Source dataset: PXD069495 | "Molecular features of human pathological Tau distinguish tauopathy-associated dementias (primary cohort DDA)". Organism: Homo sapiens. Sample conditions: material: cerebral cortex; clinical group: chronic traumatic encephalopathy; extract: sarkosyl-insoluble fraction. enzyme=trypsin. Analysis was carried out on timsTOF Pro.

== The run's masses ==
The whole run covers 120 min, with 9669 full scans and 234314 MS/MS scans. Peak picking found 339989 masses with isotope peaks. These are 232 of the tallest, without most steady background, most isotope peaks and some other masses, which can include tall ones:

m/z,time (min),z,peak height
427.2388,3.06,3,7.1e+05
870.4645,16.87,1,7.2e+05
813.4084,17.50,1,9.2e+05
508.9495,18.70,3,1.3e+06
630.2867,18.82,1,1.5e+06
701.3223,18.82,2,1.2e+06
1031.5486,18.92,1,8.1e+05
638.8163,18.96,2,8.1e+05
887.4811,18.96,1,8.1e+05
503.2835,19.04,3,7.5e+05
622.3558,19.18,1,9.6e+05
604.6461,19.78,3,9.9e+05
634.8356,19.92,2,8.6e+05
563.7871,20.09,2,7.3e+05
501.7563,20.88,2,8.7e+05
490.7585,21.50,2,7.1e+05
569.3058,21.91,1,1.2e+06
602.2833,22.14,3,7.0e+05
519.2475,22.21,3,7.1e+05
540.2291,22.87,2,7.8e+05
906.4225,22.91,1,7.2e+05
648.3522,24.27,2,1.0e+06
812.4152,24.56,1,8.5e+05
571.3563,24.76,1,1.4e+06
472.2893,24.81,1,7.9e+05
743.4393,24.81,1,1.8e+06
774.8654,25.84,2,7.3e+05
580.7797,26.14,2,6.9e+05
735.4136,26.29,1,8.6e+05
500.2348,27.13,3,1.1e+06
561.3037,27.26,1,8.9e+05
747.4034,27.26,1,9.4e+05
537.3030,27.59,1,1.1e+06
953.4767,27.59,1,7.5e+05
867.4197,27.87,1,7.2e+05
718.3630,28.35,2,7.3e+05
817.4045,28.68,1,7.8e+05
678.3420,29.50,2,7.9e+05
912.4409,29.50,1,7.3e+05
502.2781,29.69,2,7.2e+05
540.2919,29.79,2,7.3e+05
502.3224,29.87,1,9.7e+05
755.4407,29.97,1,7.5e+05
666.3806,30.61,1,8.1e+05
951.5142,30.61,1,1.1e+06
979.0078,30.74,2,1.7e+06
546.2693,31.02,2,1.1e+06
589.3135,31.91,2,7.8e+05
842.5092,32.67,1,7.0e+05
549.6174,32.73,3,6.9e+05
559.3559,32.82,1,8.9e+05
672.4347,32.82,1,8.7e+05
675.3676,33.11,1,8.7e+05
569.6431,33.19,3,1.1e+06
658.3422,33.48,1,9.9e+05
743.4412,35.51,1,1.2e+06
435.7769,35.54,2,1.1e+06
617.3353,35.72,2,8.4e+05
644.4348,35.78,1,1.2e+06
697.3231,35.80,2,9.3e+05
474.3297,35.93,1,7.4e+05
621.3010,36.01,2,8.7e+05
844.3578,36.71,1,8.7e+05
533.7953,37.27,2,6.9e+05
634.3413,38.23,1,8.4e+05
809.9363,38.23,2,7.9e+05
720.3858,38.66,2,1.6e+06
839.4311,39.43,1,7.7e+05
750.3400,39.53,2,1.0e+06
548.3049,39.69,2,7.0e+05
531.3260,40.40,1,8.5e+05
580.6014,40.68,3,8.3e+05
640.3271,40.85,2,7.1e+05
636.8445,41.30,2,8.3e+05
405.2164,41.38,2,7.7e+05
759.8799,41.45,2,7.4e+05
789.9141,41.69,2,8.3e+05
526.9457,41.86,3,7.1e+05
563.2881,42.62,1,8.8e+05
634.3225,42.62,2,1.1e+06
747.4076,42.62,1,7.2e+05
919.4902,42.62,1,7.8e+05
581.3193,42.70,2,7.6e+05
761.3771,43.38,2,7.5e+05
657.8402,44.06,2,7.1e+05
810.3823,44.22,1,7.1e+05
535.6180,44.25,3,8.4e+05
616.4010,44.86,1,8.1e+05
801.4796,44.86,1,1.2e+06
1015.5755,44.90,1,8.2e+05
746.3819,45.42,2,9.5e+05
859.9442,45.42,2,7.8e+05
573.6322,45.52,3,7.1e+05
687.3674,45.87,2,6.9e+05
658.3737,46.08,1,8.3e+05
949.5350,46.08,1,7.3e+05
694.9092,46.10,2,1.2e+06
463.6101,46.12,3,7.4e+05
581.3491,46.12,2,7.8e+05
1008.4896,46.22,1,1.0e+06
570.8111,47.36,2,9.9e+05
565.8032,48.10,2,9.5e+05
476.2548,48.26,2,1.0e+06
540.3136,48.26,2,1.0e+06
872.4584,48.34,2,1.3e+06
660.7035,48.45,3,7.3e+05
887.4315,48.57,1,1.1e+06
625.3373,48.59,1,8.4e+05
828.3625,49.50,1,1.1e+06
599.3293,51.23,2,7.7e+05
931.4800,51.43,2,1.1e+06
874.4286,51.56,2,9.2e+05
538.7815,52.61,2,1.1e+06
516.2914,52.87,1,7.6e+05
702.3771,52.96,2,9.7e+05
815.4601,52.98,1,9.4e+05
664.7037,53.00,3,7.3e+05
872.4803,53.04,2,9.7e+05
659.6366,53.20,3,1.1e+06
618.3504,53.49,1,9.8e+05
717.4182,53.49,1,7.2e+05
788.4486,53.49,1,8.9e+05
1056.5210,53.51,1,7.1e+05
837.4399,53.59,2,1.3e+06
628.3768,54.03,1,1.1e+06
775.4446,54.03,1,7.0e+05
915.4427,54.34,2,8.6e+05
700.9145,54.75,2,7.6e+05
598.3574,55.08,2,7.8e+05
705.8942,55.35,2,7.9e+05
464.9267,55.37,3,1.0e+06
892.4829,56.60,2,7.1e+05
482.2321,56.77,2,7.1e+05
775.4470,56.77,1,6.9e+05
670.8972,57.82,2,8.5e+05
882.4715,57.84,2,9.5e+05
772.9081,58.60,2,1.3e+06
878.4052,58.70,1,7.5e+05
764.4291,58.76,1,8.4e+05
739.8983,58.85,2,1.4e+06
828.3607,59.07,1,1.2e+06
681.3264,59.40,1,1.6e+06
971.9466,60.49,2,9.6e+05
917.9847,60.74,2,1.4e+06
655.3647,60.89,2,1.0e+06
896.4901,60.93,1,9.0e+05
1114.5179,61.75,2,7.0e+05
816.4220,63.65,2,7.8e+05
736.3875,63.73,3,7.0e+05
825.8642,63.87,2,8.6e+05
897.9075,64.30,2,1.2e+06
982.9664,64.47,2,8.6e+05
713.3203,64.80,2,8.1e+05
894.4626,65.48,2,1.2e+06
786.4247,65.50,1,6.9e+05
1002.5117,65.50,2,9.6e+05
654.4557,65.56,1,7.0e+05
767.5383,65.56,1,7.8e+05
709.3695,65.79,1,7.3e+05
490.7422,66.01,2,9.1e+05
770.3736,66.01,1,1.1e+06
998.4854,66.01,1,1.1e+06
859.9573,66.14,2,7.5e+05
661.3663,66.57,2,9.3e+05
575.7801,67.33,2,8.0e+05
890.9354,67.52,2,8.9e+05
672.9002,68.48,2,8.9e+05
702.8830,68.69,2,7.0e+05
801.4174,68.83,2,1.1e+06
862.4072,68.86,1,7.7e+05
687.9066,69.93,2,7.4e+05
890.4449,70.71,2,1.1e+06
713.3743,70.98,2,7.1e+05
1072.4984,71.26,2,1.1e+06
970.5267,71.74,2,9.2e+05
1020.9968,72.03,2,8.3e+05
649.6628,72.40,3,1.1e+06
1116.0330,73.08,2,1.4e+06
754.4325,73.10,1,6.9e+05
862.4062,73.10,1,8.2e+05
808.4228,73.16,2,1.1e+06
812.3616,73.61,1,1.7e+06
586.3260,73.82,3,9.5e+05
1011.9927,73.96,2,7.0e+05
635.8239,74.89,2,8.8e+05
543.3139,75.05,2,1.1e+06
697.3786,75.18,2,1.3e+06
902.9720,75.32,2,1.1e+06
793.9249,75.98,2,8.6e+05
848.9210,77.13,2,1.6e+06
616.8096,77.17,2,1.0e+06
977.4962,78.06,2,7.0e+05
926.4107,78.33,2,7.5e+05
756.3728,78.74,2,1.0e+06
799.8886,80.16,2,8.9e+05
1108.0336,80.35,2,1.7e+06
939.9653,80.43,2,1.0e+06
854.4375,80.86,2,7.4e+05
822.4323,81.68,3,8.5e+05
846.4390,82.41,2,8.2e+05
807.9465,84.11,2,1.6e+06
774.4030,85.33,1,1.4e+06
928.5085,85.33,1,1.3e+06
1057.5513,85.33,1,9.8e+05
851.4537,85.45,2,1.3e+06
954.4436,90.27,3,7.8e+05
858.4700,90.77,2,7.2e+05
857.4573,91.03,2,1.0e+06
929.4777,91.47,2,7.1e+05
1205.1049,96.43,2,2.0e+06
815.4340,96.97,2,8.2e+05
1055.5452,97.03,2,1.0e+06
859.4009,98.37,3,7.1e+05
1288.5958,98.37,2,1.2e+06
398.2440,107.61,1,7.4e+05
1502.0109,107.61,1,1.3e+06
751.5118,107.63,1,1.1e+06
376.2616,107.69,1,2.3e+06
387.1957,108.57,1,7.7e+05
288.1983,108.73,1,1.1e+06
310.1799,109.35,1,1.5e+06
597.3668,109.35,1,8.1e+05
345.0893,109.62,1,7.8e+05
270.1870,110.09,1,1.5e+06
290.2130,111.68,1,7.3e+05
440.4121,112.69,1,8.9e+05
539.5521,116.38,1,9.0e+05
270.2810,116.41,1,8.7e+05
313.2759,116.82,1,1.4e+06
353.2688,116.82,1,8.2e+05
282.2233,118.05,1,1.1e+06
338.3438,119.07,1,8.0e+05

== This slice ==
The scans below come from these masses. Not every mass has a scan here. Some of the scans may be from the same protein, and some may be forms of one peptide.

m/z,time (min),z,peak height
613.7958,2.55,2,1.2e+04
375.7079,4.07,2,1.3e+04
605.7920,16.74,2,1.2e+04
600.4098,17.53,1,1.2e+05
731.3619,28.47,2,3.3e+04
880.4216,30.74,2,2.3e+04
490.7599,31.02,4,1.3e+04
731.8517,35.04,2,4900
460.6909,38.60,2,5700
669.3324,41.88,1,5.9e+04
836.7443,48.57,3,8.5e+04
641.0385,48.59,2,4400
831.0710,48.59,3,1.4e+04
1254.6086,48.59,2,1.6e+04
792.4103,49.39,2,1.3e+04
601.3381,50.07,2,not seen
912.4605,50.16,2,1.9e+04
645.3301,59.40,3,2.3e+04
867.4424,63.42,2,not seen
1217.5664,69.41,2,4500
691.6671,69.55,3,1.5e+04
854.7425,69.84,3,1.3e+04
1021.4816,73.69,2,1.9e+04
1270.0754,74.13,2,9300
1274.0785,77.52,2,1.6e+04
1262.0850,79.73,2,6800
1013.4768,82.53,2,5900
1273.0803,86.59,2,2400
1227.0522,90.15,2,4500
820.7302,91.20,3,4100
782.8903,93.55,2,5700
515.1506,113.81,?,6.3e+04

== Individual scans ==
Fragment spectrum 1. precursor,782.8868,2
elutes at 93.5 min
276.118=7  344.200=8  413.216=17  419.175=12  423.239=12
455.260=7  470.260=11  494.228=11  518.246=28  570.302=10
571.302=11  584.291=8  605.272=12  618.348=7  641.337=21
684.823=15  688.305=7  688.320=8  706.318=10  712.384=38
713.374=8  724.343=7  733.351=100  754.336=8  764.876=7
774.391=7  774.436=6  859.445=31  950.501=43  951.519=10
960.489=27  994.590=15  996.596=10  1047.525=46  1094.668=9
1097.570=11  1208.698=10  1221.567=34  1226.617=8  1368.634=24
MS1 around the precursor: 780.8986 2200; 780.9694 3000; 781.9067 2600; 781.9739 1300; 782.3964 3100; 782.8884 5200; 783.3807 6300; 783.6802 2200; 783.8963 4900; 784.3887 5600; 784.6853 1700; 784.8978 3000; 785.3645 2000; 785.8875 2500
Rank 1: VPFC(+71.04)STFAAFFTR 99%
From: Transketolase (TKT, P29401)
Peak assignments: 733.351 -> y12(2+), 1047.525 -> y9, 712.384 -> y6, 1221.567 -> y10, 859.445 -> y7, 518.246 -> b4, 960.489 -> y8, 1368.634 -> y11, 641.337 -> y5, 684.823 -> y11(2+), 419.175 -> internal PFC(+71.04), 605.272 -> b5, 423.239 -> y3, 706.318 -> b6, 570.302 -> y4, 344.200 -> b3, 724.343 -> y12-H2O(2+), 688.305 -> b6-H2O

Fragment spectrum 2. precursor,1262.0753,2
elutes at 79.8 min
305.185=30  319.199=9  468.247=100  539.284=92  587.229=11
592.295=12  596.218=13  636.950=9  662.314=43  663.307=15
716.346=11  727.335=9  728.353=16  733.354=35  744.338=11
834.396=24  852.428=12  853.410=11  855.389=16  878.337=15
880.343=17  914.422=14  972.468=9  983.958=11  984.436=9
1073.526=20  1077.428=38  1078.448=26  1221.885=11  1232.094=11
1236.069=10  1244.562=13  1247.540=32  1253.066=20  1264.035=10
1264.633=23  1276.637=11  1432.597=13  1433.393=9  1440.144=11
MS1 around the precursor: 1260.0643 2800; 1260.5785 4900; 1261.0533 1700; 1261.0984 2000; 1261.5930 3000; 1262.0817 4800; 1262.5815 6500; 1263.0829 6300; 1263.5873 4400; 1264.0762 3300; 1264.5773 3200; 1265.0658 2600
Rank 1: QAFTDVATGSLGQGLGAAC(+47.98)GMAYTGK 40%; other 60%
From: Transketolase (TKT, P29401), if the peptide is right
Peak assignments: 468.247 -> y4, 539.284 -> y5, 662.314 -> b6, 1077.428 -> y11, 733.354 -> b7, 1247.540 -> y13, 305.185 -> y3, 834.396 -> b8, 1253.066 -> parent-H2O(2+), 1073.526 -> b11-H2O, 878.337 -> y8, 1432.597 -> y15, 1276.637 -> b13, 727.335 -> y7

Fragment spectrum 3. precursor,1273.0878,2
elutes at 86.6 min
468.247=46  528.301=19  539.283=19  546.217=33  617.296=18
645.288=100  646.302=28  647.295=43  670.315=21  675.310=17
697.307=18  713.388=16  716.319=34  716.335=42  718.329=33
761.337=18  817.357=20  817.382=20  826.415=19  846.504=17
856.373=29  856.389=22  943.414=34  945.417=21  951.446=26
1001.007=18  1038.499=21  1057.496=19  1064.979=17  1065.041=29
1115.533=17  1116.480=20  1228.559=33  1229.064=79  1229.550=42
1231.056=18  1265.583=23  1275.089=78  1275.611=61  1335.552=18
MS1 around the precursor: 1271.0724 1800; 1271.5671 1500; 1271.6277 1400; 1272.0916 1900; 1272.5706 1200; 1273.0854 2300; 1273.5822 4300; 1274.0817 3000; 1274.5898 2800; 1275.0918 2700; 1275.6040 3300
Rank 1: (-17.03)-QAFTDVATGSLGQGLGAAC(+71.04)GM(+15.99)AYTGK 90%
From: Transketolase (TKT, P29401)
Peak assignments: 645.288 -> b6, 468.247 -> y4, 1229.550 -> y12, 943.414 -> b10-H2O, 716.319 -> b7, 546.217 -> b5, 856.389 -> b9-H2O, 817.382 -> b8, 1116.480 -> y11, 539.283 -> y5, 1057.496 -> b11-NH3, 617.296 -> a6

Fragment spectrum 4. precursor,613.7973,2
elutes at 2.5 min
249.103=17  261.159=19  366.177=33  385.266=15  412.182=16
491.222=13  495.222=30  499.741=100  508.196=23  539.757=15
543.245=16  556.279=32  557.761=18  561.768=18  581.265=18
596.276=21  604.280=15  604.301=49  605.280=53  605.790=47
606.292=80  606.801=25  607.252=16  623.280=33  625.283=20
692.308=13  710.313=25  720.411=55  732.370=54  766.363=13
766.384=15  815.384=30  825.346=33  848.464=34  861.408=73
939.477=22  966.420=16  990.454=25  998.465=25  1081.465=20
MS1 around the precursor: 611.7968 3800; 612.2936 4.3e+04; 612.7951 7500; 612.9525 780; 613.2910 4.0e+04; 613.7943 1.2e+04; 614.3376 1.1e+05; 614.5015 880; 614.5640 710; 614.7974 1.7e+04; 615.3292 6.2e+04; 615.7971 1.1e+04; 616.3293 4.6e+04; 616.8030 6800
Rank 1: not identified

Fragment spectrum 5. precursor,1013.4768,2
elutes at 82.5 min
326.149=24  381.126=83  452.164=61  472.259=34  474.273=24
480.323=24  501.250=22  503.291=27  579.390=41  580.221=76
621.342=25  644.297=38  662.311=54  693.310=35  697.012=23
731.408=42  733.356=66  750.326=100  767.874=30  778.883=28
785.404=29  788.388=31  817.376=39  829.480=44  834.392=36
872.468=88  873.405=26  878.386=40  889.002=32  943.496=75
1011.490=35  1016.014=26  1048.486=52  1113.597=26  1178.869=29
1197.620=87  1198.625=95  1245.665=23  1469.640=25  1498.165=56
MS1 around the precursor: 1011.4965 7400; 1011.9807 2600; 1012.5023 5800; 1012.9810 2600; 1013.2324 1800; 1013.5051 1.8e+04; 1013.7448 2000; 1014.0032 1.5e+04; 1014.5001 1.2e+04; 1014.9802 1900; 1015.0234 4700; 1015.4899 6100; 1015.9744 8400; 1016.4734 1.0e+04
Rank 1: QAFTDVATGSLGQGLGAAC(+71.04)GM 99%
From: Transketolase (TKT, P29401)
Peak assignments: 750.326 -> y8, 381.126 -> y3, 580.221 -> y6, 733.356 -> b7, 452.164 -> y4, 662.311 -> b6, 1048.486 -> y11, 878.386 -> y9, 817.376 -> b8-NH3, 644.297 -> b6-H2O, 834.392 -> b8, 693.310 -> y7, 873.405 -> b9-H2O

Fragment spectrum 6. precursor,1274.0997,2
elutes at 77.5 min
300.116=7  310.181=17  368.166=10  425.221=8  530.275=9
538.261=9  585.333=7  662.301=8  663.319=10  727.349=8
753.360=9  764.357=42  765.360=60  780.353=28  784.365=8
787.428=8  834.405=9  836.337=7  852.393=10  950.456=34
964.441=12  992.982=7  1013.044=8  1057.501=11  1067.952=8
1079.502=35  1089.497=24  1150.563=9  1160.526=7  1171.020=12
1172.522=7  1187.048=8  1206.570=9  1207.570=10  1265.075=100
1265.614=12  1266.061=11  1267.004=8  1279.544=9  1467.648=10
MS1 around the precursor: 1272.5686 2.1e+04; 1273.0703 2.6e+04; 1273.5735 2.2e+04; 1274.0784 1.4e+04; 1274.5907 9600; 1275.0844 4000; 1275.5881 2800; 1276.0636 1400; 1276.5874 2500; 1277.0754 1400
Rank 1: no confident match

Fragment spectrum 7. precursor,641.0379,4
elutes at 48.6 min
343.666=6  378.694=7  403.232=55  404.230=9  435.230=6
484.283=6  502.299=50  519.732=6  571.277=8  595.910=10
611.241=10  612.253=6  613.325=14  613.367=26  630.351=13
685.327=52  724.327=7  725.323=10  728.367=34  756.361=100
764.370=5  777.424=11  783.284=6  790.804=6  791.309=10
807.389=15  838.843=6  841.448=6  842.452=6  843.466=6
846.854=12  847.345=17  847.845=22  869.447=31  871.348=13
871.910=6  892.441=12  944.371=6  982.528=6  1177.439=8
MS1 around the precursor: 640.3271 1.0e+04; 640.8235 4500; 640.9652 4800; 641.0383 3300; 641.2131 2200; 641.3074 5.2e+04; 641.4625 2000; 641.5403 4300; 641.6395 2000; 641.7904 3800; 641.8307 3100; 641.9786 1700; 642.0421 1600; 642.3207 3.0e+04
Rank 1: TSRPENAIIYNNNEDFQVGQAK with an iron(III) ion in place of three protons (+52.911 Da) (unlocalised) 40%; other 60%
From: Transketolase (TKT, P29401), if the peptide is right
Peak assignments: 756.361 -> b7, 403.232 -> y4, 685.327 -> b6, 502.299 -> y5, 728.367 -> a7, 869.447 -> b8, 613.325 -> y6-NH3, 630.351 -> y6, 892.441 -> y8, 846.854 -> y14(2+), 777.424 -> y7, 571.277 -> b5, 982.528 -> b9, 842.452 -> a8 13C, 435.230 -> b8(2+), 841.448 -> a8

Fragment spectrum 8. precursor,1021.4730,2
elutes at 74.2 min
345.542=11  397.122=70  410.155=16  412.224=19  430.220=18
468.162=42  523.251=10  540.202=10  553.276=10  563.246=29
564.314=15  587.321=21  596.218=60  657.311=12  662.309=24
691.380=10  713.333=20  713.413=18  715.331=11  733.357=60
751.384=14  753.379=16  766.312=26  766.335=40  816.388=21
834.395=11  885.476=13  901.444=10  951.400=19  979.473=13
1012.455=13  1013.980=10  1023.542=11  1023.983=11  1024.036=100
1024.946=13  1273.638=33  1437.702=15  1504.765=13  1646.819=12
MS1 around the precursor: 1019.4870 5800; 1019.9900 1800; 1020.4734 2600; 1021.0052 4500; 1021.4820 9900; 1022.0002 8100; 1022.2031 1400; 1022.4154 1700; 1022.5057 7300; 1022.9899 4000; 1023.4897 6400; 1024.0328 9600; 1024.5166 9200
Against scan 5, the neutral mass is about 15.99 Da heavier. Recurring here: that scan's b6, b7 and b8. Moved by the same mass: scan 5's y3 to 397.122, y4 to 468.162, y6 to 596.218, y8 to 766.312.
Rank 1: QAFTDVATGSLGQGLGAAC(+71.04)GM(+15.99) 90%
From: Transketolase (TKT, P29401)
Peak assignments: 397.122 -> y3, 596.218 -> y6, 733.357 -> b7, 468.162 -> y4, 563.246 -> b5, 766.312 -> y8, 662.309 -> b6, 816.388 -> b8-H2O, 951.400 -> y10, 1012.455 -> parent-H2O(2+), 834.395 -> b8, 715.331 -> b7-H2O

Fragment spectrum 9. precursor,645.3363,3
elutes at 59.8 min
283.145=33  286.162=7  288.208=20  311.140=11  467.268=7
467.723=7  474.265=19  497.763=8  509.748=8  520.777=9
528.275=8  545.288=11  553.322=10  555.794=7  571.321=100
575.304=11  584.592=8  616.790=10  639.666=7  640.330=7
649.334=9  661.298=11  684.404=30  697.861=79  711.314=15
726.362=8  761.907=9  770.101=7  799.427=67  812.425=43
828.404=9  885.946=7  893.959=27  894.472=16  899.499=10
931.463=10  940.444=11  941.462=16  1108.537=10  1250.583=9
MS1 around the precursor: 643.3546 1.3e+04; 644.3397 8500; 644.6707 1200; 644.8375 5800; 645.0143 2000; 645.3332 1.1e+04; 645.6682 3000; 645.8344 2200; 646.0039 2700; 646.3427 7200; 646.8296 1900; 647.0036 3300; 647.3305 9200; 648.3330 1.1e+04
Rank 1: FYTKPPQC(+71.04)VDIPADLR 99%
From: Secreted frizzled-related protein 1 (SFRP1, Q8N474)
Peak assignments: 571.321 -> y5, 697.861 -> y12(2+), 799.427 -> y7, 812.425 -> y14(2+), 283.145 -> a2, 684.404 -> y6, 893.959 -> y15(2+), 288.208 -> y2, 474.265 -> y4, 711.314 -> internal PPQC(+71.04)VD, 311.140 -> b2, 616.790 -> b10-H2O(2+), 649.334 -> y11(2+), 761.907 -> y13(2+), 1250.583 -> b10, 509.748 -> b8-H2O(2+), 286.162 -> y5(2+), 639.666 -> parent-NH3(3+), 640.330 -> y11-H2O(2+)

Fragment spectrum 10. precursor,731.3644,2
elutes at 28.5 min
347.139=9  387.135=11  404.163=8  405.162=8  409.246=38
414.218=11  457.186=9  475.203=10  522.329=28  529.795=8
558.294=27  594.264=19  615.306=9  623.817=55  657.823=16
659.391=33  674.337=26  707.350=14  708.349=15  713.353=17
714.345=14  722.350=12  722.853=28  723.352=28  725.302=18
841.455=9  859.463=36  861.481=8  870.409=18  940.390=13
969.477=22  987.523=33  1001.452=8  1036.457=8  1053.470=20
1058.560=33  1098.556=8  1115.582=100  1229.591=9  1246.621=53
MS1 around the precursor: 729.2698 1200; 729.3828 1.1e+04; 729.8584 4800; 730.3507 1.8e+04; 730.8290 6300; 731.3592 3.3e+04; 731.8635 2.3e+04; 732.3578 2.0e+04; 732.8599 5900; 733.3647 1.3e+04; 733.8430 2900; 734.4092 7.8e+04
Rank 1: NTMGAQEAHIYVK 99%
From: Opalin (OPALIN, Q96PE5)
Peak assignments: 1115.582 -> y10, 623.817 -> y11(2+), 1246.621 -> y11, 409.246 -> y3, 859.463 -> y7, 1058.560 -> y9, 659.391 -> y5, 987.523 -> y8, 522.329 -> y4, 723.352 -> parent-NH3(2+) 13C, 722.853 -> parent-NH3(2+), 558.294 -> y10(2+), 674.337 -> y12(2+), 1053.470 -> b10, 940.390 -> b9, 722.350 -> parent-H2O(2+), 387.135 -> b4-NH3, 475.203 -> b5, 615.306 -> y11-NH3(2+), 347.139 -> b3, 1229.591 -> y11-NH3, 457.186 -> b5-H2O, 841.455 -> y7-H2O, 1036.457 -> b10-NH3, 404.163 -> b4, 1098.556 -> y10-NH3

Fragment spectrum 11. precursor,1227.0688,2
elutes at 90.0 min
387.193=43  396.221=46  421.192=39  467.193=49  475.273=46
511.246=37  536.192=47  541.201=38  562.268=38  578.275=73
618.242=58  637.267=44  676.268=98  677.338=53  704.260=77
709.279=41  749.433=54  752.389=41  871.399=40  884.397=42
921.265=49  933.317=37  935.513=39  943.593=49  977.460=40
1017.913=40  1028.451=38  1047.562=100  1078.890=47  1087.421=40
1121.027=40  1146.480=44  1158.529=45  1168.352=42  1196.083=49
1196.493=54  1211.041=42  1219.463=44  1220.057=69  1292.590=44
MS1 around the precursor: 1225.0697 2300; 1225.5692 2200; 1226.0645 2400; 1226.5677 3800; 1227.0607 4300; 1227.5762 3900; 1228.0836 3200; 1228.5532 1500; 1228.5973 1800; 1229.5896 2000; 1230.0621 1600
Rank 1: FIEC(+47.98)YIAEQNM(+15.99)VSIAVGC(+71.04)ATR 35%; other 65%
From: Transketolase (TKT, P29401), if the peptide is right
Peak assignments: 1047.562 -> y10, 676.268 -> a5, 704.260 -> b5, 578.275 -> y5, 677.338 -> y6, 541.201 -> b4

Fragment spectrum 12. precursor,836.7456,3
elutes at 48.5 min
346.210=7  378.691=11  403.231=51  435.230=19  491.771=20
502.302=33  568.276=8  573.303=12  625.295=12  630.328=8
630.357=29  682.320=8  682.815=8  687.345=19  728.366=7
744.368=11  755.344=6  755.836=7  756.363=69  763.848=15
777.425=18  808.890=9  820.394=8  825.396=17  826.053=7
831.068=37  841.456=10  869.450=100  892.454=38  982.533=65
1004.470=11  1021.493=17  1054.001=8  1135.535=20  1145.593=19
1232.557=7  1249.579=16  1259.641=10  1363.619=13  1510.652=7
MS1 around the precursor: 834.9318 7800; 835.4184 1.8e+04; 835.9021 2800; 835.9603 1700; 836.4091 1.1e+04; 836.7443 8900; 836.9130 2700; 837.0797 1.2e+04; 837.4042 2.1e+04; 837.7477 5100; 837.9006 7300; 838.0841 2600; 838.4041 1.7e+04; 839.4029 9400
Rank 1: TSRPENAIIYNNNEDFQVGQAK 99%
From: Transketolase (TKT, P29401)
Peak assignments: 869.450 -> b8, 756.363 -> b7, 982.533 -> b9, 403.231 -> y4, 892.454 -> y8, 831.068 -> parent-NH3(3+), 502.302 -> y5, 630.357 -> y6, 491.771 -> b9(2+), 1135.535 -> y10, 1145.593 -> b10, 435.230 -> b8(2+), 687.345 -> b12(2+), 777.425 -> y7, 1021.493 -> y9, 1249.579 -> y11, 763.848 -> y13(2+), 1363.619 -> y12, 625.295 -> y11(2+), 573.303 -> b10(2+), 378.691 -> b7(2+), 1004.470 -> y9-NH3, 744.368 -> b13(2+), 1259.641 -> b11, 841.456 -> a8, 808.890 -> b14(2+), 630.328 -> b11(2+), 568.276 -> y10(2+), 820.394 -> y14(2+), 682.320 -> y12(2+), 346.210 -> y3, 1232.557 -> y11-NH3, 728.366 -> a7, 755.344 -> y13-NH3(2+)

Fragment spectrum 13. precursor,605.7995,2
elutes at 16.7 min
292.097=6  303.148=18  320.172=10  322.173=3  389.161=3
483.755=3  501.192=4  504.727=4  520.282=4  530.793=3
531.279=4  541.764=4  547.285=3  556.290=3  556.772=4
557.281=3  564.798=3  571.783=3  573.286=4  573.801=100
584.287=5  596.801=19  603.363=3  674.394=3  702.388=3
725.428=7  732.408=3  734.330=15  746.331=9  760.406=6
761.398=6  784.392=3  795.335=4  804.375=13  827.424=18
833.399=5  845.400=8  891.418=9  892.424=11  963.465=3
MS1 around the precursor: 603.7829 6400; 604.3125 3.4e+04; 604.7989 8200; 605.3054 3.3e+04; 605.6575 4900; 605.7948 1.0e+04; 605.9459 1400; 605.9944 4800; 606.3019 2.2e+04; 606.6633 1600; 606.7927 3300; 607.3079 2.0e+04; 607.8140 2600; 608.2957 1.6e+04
Rank 1: YRPTIEM(+15.99)ER 90%
From: Opalin (OPALIN, Q96PE5)
Peak assignments: 573.801 -> parent-CH4SO(2+), 596.801 -> parent-H2O(2+), 827.424 -> y7-CH4SO, 303.148 -> b2-NH3, 320.172 -> b2, 891.418 -> y7, 760.406 -> b6, 732.408 -> a6

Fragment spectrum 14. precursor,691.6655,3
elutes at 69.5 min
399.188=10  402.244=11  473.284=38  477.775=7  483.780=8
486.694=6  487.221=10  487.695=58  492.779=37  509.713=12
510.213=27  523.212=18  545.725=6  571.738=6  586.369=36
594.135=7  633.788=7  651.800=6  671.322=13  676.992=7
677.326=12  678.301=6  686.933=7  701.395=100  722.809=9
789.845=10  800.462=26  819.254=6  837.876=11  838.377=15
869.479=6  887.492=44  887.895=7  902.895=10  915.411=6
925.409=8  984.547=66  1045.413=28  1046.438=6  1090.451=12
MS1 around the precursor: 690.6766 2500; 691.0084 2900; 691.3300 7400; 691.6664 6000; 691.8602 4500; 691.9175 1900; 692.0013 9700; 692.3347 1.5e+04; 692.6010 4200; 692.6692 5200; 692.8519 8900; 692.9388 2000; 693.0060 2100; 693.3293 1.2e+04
Rank 1: ILATPPQEDAPSVDIANIR and an iron(III) ion in place of three protons (+52.911 Da), position not fixed by the fragments 40%; other 60%
From: Transketolase (TKT, P29401), if the peptide is right
Peak assignments: 701.395 -> y6, 984.547 -> y9, 887.492 -> y8, 473.284 -> y4, 492.779 -> y9(2+), 586.369 -> y5, 800.462 -> y7, 838.377 -> y15(2+) 13C, 402.244 -> y3, 837.876 -> y15(2+), 399.188 -> internal PSVD, 483.780 -> y9-H2O(2+), 594.135 -> internal PQE(+52.91)DA, 915.411 -> y17-NH3(2+), 869.479 -> y8-H2O

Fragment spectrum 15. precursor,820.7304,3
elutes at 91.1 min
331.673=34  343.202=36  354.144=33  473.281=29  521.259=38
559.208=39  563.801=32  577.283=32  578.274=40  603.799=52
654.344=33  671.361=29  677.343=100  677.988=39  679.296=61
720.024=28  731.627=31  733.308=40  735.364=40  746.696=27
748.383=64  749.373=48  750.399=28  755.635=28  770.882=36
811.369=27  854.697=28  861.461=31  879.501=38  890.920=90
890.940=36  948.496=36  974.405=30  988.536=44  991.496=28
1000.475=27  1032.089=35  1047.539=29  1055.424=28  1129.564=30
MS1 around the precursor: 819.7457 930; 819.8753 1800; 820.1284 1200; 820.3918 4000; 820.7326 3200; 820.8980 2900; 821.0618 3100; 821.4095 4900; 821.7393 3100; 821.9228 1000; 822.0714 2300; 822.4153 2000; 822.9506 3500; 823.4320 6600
Rank 1: FIEC(+71.04)YIAEQNMVSIAVGC(+71.04)ATR 90%
From: Transketolase (TKT, P29401)
Peak assignments: 677.343 -> y6, 748.383 -> y7, 578.274 -> y5, 521.259 -> y4, 948.496 -> y9, 861.461 -> y8

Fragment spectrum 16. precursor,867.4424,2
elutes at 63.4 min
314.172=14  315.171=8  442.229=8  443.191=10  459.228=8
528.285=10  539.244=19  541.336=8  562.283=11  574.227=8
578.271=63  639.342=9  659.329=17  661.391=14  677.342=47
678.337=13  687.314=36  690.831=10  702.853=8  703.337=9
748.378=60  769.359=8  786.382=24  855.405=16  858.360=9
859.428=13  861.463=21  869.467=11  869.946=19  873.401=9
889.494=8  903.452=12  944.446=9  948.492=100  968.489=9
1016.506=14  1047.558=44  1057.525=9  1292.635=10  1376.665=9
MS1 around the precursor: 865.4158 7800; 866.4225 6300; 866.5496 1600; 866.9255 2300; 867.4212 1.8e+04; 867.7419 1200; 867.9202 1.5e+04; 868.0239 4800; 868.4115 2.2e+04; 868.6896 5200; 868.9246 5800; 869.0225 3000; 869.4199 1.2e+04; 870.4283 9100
Compared with scan 15, this peptide measures about 726.30 Da lighter. Shared peaks include scan 15's y5, y6, y7, y8 and y9.
Rank 1: IAEQNMVSIAVGC(+71.04)ATR 99%
From: Transketolase (TKT, P29401)
Peak assignments: 948.492 -> y9, 578.271 -> y5, 748.378 -> y7, 677.342 -> y6, 1047.558 -> y10, 687.314 -> b6, 786.382 -> b7, 861.463 -> y8, 539.244 -> b5-NH3, 659.329 -> y6-H2O, 855.405 -> b8-H2O, 314.172 -> b3, 1292.635 -> y12, 443.191 -> internal AEQN, 968.489 -> b9-H2O, 1057.525 -> b10, 873.401 -> b8, 442.229 -> b4, 769.359 -> b7-NH3

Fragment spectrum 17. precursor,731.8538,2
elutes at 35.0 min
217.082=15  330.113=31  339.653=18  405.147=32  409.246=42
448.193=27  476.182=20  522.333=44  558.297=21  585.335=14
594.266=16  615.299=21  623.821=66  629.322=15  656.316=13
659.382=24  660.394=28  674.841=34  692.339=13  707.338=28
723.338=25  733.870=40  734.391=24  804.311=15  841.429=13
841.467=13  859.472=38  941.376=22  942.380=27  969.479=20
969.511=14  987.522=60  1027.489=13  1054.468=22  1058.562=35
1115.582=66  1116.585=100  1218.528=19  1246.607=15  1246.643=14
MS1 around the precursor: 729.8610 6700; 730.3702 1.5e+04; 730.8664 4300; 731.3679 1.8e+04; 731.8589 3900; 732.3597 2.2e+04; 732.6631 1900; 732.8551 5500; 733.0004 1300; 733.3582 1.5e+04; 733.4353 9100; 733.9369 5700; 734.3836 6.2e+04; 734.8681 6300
Against scan 10, this peptide measures about 0.98 Da heavier. The peaks in common include scan 10's y5, y7, y8, y9, y10, y10(2+), y11 and y11(2+). Shifted by that mass: scan 10's b4 to 405.147, b5 to 476.182, b9 to 941.376, b10 to 1054.468.
Rank 1: N(+0.98)TMGAQEAHIYVK 90%
From: Opalin (OPALIN, Q96PE5)
Peak assignments: 623.821 -> y11(2+), 1115.582 -> y10, 987.522 -> y8, 522.333 -> y4, 409.246 -> y3, 859.472 -> y7, 1058.562 -> y9, 405.147 -> b4, 330.113 -> b3-H2O, 723.338 -> parent-NH3(2+), 659.382 -> y5, 1054.468 -> b10, 941.376 -> b9, 558.297 -> y10(2+), 615.299 -> y11-NH3(2+), 476.182 -> b5, 1246.607 -> y11, 804.311 -> b8, 217.082 -> b2, 969.511 -> y8-H2O, 841.467 -> y7-H2O

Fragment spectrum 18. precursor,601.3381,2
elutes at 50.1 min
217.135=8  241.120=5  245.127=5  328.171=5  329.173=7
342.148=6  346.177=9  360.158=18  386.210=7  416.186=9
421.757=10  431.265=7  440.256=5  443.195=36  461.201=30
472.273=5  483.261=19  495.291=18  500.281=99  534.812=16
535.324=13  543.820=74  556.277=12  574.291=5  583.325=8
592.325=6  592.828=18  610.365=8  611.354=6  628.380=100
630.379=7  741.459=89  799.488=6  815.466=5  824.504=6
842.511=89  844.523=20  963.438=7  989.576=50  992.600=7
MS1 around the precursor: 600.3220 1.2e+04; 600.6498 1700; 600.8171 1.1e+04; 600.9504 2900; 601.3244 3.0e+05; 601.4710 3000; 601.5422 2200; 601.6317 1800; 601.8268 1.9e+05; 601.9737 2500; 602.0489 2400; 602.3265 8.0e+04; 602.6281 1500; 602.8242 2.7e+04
Rank 1: DPFTIKPLDR 99%
From: Transketolase (TKT, P29401)
Peak assignments: 628.380 -> y5, 500.281 -> y4, 842.511 -> y7, 741.459 -> y6, 543.820 -> y9(2+), 989.576 -> y8, 443.195 -> b4-H2O, 461.201 -> b4, 483.261 -> y4-NH3, 360.158 -> b3, 495.291 -> y8(2+), 592.828 -> parent-NH3(2+), 534.812 -> y9-H2O(2+), 556.277 -> b5-H2O, 421.757 -> y7(2+), 346.177 -> internal PFT, 610.365 -> y5-H2O, 217.135 -> internal PF-CO, 386.210 -> y3-NH3, 611.354 -> y5-NH3, 342.148 -> b3-H2O, 592.325 -> parent-H2O(2+), 824.504 -> y7-H2O, 245.127 -> internal PF, 574.291 -> b5

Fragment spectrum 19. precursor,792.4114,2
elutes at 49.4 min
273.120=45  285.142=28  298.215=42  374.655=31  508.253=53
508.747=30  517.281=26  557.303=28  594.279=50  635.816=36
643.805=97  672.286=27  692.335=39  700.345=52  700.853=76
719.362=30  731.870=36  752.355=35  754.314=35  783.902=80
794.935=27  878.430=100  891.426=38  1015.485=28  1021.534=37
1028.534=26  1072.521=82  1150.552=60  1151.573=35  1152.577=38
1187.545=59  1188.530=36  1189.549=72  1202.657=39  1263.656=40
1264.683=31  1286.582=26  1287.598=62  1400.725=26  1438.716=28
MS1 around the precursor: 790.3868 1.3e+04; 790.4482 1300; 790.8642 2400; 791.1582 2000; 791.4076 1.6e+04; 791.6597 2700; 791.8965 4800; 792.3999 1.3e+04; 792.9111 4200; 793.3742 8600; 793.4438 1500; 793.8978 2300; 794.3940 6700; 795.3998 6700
Rank 1: AIIVDGHSVEELC(+71.04)K 99%
From: Transketolase (TKT, P29401)
Peak assignments: 878.430 -> y7, 643.805 -> y11(2+), 1072.521 -> y9, 783.902 -> parent-NH3(2+), 1150.552 -> b11, 1187.545 -> y10, 508.253 -> y8(2+), 700.345 -> y12(2+), 594.279 -> y10(2+), 298.215 -> b3, 1263.656 -> b12, 692.335 -> y5, 1021.534 -> b10, 719.362 -> b13(2+), 1015.485 -> y8, 1286.582 -> y11

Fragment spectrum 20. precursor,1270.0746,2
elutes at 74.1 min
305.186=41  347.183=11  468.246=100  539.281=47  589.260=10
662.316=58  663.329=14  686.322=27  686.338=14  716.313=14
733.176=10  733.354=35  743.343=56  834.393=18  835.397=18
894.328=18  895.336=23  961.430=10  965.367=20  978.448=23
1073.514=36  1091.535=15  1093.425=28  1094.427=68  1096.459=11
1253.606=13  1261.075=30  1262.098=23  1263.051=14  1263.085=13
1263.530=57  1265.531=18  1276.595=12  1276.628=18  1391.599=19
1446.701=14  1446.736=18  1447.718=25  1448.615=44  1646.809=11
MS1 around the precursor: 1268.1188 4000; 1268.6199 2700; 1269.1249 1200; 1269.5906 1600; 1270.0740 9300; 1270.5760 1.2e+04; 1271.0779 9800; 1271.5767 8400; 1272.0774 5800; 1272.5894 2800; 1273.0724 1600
Relative to scan 8, this peptide measures about 497.20 Da heavier. The peaks in common include that scan's b6, b7 and b8. Shifted by that mass: that scan's y3 to 894.328 (y8 here), y4 to 965.367 (y9 here), y6 to 1093.425 (y11 here), y8 to 1263.530 (y13 here), y10 to 1448.615 (y15 here).
Rank 1: QAFTDVATGSLGQGLGAAC(+47.98)GM(+15.99)AYTGK 90%
From: Transketolase (TKT, P29401)
Peak assignments: 468.246 -> y4, 662.316 -> b6, 1263.530 -> y13, 743.343 -> y7, 539.281 -> y5, 1448.615 -> y15, 305.186 -> y3, 1073.514 -> b11-H2O, 733.354 -> b7, 1261.075 -> parent-H2O(2+), 1093.425 -> y11, 686.322 -> y6, 978.448 -> b10, 965.367 -> y9, 1391.599 -> y14, 834.393 -> b8, 835.397 -> b8 13C, 1276.628 -> b13, 1446.736 -> b15, 894.328 -> y8, 1091.535 -> b11, 716.313 -> b7-NH3, 961.430 -> b10-NH3

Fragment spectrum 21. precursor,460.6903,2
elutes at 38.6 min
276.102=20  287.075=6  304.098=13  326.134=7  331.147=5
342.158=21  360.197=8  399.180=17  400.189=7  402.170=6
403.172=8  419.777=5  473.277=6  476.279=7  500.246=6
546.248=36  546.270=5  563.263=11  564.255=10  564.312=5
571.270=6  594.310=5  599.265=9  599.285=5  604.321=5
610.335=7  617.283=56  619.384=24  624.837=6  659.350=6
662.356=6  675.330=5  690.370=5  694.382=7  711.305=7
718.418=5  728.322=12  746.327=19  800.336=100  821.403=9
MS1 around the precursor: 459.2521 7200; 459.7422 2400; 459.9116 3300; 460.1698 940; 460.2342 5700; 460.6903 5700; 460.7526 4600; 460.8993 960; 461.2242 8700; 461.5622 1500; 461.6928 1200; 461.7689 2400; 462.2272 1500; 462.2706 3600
Rank 1: C(+71.04)EAFGWH 99%
From: Transketolase (TKT, P29401)
Peak assignments: 617.283 -> y5, 546.248 -> y4, 342.158 -> y2, 276.102 -> a2, 746.327 -> y6, 399.180 -> y3, 304.098 -> b2, 728.322 -> y6-H2O

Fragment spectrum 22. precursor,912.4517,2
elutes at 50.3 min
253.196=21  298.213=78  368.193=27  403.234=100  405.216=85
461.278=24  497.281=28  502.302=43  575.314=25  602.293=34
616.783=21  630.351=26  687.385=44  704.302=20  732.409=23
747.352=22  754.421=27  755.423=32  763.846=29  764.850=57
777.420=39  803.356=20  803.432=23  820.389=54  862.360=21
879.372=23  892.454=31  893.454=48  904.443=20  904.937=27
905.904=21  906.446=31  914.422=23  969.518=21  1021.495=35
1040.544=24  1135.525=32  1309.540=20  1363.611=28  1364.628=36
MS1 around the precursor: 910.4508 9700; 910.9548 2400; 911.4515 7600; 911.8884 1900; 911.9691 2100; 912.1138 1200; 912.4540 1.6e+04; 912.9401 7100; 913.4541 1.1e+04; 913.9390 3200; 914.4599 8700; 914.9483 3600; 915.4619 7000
Compared with scan 12, the neutral mass is about 684.33 Da lighter. The peaks in common include scan 12's y6, y7, y8, y9, y10, y12, y13(2+) and y14(2+). Moved by the same mass: that scan's b9 to 298.213 (b3 here), b10 to 461.278 (b4 here), b11 to 575.314 (b5 here).
Rank 1: AIIYNNNEDFQVGQAK 99%
From: Transketolase (TKT, P29401)
Peak assignments: 403.234 -> y4, 298.213 -> b3, 820.389 -> y14(2+), 502.302 -> y5, 777.420 -> y7, 1021.495 -> y9, 1135.525 -> y10, 892.454 -> y8, 763.846 -> y13(2+), 1363.611 -> y12, 630.351 -> y6, 575.314 -> b5, 461.278 -> b4, 914.422 -> b8-H2O, 616.783 -> y11-NH3(2+)

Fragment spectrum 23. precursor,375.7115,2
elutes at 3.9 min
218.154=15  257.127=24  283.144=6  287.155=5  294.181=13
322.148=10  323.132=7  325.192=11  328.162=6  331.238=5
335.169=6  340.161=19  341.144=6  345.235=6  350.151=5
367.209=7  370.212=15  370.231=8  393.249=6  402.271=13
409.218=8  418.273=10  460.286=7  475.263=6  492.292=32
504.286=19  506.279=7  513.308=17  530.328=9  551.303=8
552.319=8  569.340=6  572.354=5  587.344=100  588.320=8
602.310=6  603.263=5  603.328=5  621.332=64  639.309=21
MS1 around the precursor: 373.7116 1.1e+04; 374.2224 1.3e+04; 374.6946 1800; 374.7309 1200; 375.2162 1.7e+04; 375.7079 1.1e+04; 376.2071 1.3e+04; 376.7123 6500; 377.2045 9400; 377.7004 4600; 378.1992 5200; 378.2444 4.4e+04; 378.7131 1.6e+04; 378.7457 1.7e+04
Rank 1: YGQALAK 98%
From: Transketolase (TKT, P29401)
Peak assignments: 587.344 -> y6, 257.127 -> internal GQA, 513.308 -> y5-NH3, 370.212 -> internal GQAL, 218.154 -> y2, 402.271 -> y4, 294.181 -> y6(2+), 530.328 -> y5, 331.238 -> y3

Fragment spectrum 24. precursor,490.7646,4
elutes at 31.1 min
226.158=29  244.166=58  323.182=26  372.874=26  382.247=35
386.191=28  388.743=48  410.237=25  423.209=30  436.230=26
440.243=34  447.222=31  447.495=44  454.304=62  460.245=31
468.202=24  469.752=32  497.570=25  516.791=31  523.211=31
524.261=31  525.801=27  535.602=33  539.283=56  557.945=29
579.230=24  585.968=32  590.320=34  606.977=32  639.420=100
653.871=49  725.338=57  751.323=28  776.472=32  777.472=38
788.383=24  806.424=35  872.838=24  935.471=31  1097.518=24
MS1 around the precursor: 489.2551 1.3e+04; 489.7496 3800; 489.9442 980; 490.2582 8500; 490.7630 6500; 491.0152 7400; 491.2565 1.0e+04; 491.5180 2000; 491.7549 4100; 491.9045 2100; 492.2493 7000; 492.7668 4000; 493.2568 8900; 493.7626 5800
Rank 1: GIT(-18.01)GVEDKESWHGKPLPK 15%; GITGVED(-18.01)KESWHGKPLPK 10%; GITGVE(-18.01)DKESWHGKPLPK 5%; other 70%
The peaks do not settle the modification site.
From: Transketolase (TKT, P29401), if the peptide is right
Peak assignments (best match): 639.420 -> y6, 454.304 -> y4, 244.166 -> y2, 539.283 -> b6, 653.871 -> y11(2+), 388.743 -> y7(2+), 382.247 -> a5, 776.472 -> y7, 447.222 -> b9-H2O(2+), 516.791 -> y9-NH3(2+), 226.158 -> a3, 323.182 -> internal HGK, 410.237 -> b5, 468.202 -> internal SWHG

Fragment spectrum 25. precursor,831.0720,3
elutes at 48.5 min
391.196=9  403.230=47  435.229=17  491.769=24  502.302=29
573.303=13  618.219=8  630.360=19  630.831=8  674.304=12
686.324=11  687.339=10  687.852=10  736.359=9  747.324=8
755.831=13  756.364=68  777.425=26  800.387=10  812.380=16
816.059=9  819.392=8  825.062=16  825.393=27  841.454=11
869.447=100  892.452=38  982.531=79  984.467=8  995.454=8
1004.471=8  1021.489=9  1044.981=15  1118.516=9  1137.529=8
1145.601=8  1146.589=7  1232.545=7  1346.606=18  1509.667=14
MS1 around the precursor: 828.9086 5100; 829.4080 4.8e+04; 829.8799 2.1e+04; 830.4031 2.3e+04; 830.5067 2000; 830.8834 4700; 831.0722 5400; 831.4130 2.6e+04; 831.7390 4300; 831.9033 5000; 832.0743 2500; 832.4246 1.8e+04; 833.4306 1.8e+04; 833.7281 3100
Relative to scan 12, this peptide measures about 17.02 Da lighter. The peaks in common include that scan's b10(2+), b12(2+), y4, y5, y6, y7, y8 and y9. Shifted by that mass, divided by the ion's charge: that scan's b14(2+) to 800.387, y10 to 1118.516, y11 to 1232.545, y12 to 1346.606.
Rank 1: TSRPENAIIYNNN(-17.03)EDFQVGQAK 75%; TSRPENAIIYNN(-17.03)NEDFQVGQAK 10%; TSRPENAIIYN(-17.03)NNEDFQVGQAK 5%; other 10%
The peaks do not settle the modification site.
From: Transketolase (TKT, P29401)
Peak assignments (best match): 869.447 -> b8, 982.531 -> b9, 756.364 -> b7, 403.230 -> y4, 892.452 -> y8, 502.302 -> y5, 825.393 -> parent-NH3(3+), 777.425 -> y7, 491.769 -> b9(2+), 630.360 -> y6, 1346.606 -> y12, 435.229 -> b8(2+), 825.062 -> parent-H2O(3+), 1044.981 -> b18(2+), 1509.667 -> y13, 573.303 -> b10(2+), 841.454 -> a8, 687.339 -> b12(2+), 800.387 -> b14(2+), 391.196 -> internal IYN, 1021.489 -> y9, 1118.516 -> y10, 1145.601 -> b10, 1004.471 -> y9-NH3, 995.454 -> b17(2+), 1137.529 -> b20(2+), 1232.545 -> y11

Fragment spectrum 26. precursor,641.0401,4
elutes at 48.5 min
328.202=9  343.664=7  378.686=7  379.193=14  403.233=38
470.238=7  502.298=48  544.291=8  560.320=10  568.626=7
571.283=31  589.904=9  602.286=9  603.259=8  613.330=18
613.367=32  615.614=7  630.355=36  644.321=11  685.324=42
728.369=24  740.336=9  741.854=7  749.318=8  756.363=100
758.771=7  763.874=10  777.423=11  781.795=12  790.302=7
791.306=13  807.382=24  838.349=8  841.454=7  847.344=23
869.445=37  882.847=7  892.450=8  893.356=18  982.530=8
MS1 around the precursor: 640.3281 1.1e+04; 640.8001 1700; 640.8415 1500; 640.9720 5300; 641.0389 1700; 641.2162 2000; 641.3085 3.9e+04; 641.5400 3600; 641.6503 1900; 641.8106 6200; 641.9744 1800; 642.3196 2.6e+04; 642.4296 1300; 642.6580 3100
Rank 1: TSRPENAIIYNNNEDFQVGQAK + an iron(III) ion in place of three protons (+52.911 Da) (site open) 40%; other 60%
From: Transketolase (TKT, P29401), if the peptide is right
Peak assignments: 756.363 -> b7, 502.298 -> y5, 685.324 -> b6, 403.233 -> y4, 869.445 -> b8, 630.355 -> y6, 571.283 -> b5, 728.369 -> a7, 613.330 -> y6-NH3, 781.795 -> y13-NH3(2+), 777.423 -> y7, 982.530 -> b9, 892.450 -> y8, 378.686 -> b7(2+), 841.454 -> a8, 470.238 -> internal SRPE, 790.302 -> y13(2+)

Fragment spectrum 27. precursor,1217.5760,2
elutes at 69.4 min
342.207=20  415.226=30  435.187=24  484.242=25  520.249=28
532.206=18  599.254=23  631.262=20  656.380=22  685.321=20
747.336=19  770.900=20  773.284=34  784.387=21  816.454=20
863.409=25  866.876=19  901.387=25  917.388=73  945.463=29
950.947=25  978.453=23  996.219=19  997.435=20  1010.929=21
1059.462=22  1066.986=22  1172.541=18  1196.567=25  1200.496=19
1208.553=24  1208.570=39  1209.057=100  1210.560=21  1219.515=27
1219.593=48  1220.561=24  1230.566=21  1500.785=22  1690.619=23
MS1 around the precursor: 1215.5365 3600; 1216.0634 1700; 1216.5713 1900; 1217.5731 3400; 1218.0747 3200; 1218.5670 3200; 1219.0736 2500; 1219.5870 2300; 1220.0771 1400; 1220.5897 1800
Rank 1: AFTDVATGSLGQGLGAAC(+71.04)GM(+15.99)AYTGK 60%; other 40%
From: Transketolase (TKT, P29401), if the peptide is right
Peak assignments: 1209.057 -> parent-NH3(2+), 917.388 -> y8, 1208.570 -> parent-H2O(2+), 945.463 -> b10-H2O, 950.947 -> y20(2+), 435.187 -> b4, 1059.462 -> y10

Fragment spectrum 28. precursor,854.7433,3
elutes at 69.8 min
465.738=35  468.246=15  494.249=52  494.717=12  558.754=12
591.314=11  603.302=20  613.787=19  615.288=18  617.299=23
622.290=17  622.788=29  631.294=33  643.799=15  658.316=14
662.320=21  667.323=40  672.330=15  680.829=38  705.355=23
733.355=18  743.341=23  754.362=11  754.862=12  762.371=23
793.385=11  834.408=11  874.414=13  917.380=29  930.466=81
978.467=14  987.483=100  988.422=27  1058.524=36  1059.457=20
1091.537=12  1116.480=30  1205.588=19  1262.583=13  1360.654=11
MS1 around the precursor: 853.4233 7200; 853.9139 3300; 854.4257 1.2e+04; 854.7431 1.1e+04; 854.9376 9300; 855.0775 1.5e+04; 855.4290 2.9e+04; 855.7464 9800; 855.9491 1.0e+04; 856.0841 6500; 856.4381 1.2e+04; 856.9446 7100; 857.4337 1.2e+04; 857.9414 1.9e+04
Relative to scan 3, this peptide measures about 17.05 Da heavier. Recurring here: that scan's y4 and y11. Shifted by that mass: that scan's b6 to 662.320, b7 to 733.355.
Rank 1: QAFTDVATGSLGQGLGAAC(+71.04)GM(+15.99)AYTGK 99%
From: Transketolase (TKT, P29401)
Peak assignments: 1116.480 -> y11, 917.380 -> y8, 988.422 -> y9, 743.341 -> y7, 705.355 -> a7, 662.320 -> b6, 1059.457 -> y10, 615.288 -> y12(2+), 733.355 -> b7, 643.799 -> y13(2+), 468.246 -> y4, 978.467 -> b10, 1091.537 -> b11, 494.717 -> y9(2+), 558.754 -> y11(2+), 834.408 -> b8

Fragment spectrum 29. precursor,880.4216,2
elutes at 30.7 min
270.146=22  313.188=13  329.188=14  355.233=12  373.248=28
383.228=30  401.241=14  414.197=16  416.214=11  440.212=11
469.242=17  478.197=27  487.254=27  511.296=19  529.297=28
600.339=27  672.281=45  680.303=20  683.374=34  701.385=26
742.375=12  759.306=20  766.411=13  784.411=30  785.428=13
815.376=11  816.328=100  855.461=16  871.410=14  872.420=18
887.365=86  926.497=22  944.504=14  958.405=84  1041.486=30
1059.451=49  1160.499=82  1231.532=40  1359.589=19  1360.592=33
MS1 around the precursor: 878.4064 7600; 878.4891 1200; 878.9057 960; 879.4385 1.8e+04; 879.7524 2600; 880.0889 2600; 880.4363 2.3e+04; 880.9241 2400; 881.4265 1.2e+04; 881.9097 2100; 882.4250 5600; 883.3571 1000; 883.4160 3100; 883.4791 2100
Rank 1: ISSIQATTAAGSGHPTSC(+71.04) 99%
From: Transketolase (TKT, P29401)
Peak assignments: 816.328 -> y8, 887.365 -> y9, 958.405 -> y10, 1160.499 -> y12, 1059.451 -> y11, 672.281 -> y6, 1231.532 -> y13, 683.374 -> b7-H2O, 383.228 -> b4-H2O, 784.411 -> b8-H2O, 529.297 -> b5, 600.339 -> b6, 478.197 -> y4, 701.385 -> b7, 270.146 -> b3-H2O, 926.497 -> b10-H2O, 680.303 -> y14(2+), 759.306 -> y7, 1359.589 -> y14, 855.461 -> b9-H2O, 871.410 -> parent-H2O(2+), 401.241 -> b4, 944.504 -> b10, 313.188 -> internal IQA, 416.214 -> internal SSIQ

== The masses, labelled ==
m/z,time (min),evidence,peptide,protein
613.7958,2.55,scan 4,not assigned,-
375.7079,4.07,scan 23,YGQALAK,TKT
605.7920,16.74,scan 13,YRPTIEM(+15.99)ER,OPALIN
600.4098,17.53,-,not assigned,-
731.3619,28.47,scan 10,NTMGAQEAHIYVK,OPALIN
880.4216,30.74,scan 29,ISSIQATTAAGSGHPTSC(+71.04),TKT
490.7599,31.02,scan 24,GIT(-18.01)GVEDKESWHGKPLPK (only a guess),"TKT, if the peptide is right"
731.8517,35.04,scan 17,N(+0.98)TMGAQEAHIYVK,OPALIN
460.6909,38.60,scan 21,C(+71.04)EAFGWH,TKT
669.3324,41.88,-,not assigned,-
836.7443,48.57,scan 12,TSRPENAIIYNNNEDFQVGQAK,TKT
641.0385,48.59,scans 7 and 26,TSRPENAIIYNNNEDFQVGQAK + an iron(III) ion in place of three protons (+52.911 Da) (site open) (only a guess),"TKT, if the peptide is right"
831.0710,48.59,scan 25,TSRPENAIIYNNN(-17.03)EDFQVGQAK (site uncertain),TKT
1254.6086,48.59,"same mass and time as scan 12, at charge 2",TSRPENAIIYNNNEDFQVGQAK,TKT
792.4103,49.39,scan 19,AIIVDGHSVEELC(+71.04)K,TKT
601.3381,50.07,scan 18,DPFTIKPLDR,TKT
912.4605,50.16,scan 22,AIIYNNNEDFQVGQAK,TKT
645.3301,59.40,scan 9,FYTKPPQC(+71.04)VDIPADLR,SFRP1
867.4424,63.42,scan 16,IAEQNMVSIAVGC(+71.04)ATR,TKT
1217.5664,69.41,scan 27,AFTDVATGSLGQGLGAAC(+71.04)GM(+15.99)AYTGK (uncertain),"TKT, if the peptide is right"
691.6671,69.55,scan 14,"ILATPPQEDAPSVDIANIR, carrying an iron(III) ion in place of three protons (+52.911 Da) at an undetermined site (only a guess)","TKT, if the peptide is right"
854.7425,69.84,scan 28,QAFTDVATGSLGQGLGAAC(+71.04)GM(+15.99)AYTGK,TKT
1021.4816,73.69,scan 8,QAFTDVATGSLGQGLGAAC(+71.04)GM(+15.99),TKT
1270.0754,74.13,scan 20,QAFTDVATGSLGQGLGAAC(+47.98)GM(+15.99)AYTGK,TKT
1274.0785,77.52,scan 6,not assigned,-
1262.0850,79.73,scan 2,QAFTDVATGSLGQGLGAAC(+47.98)GMAYTGK (only a guess),"TKT, if the peptide is right"
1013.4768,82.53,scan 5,QAFTDVATGSLGQGLGAAC(+71.04)GM,TKT
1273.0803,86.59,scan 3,(-17.03)-QAFTDVATGSLGQGLGAAC(+71.04)GM(+15.99)AYTGK,TKT
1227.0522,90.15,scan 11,FIEC(+47.98)YIAEQNM(+15.99)VSIAVGC(+71.04)ATR (only a guess),"TKT, if the peptide is right"
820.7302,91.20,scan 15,FIEC(+71.04)YIAEQNMVSIAVGC(+71.04)ATR,TKT
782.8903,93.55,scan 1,VPFC(+71.04)STFAAFFTR,TKT
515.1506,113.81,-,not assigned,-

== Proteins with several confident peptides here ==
- Scans 1, 3, 5, 8, 12, 15, 16, 18, 19, 20, 21, 22, 23, 25, 28 and 29: 12 peptides of Transketolase (TKT, P29401). These scans cover residues 24-41, 115-140, 206-226, 321-327, 359-379, 383-395, 472-493 and 533-542 of its 623 residues. Scans 2, 7, 11, 14, 24, 26 and 27 may belong here too.
- Scans 10, 13 and 17: 2 peptides of Opalin (OPALIN, Q96PE5). These scans cover residues 94-106 and 119-127 of its 141 residues.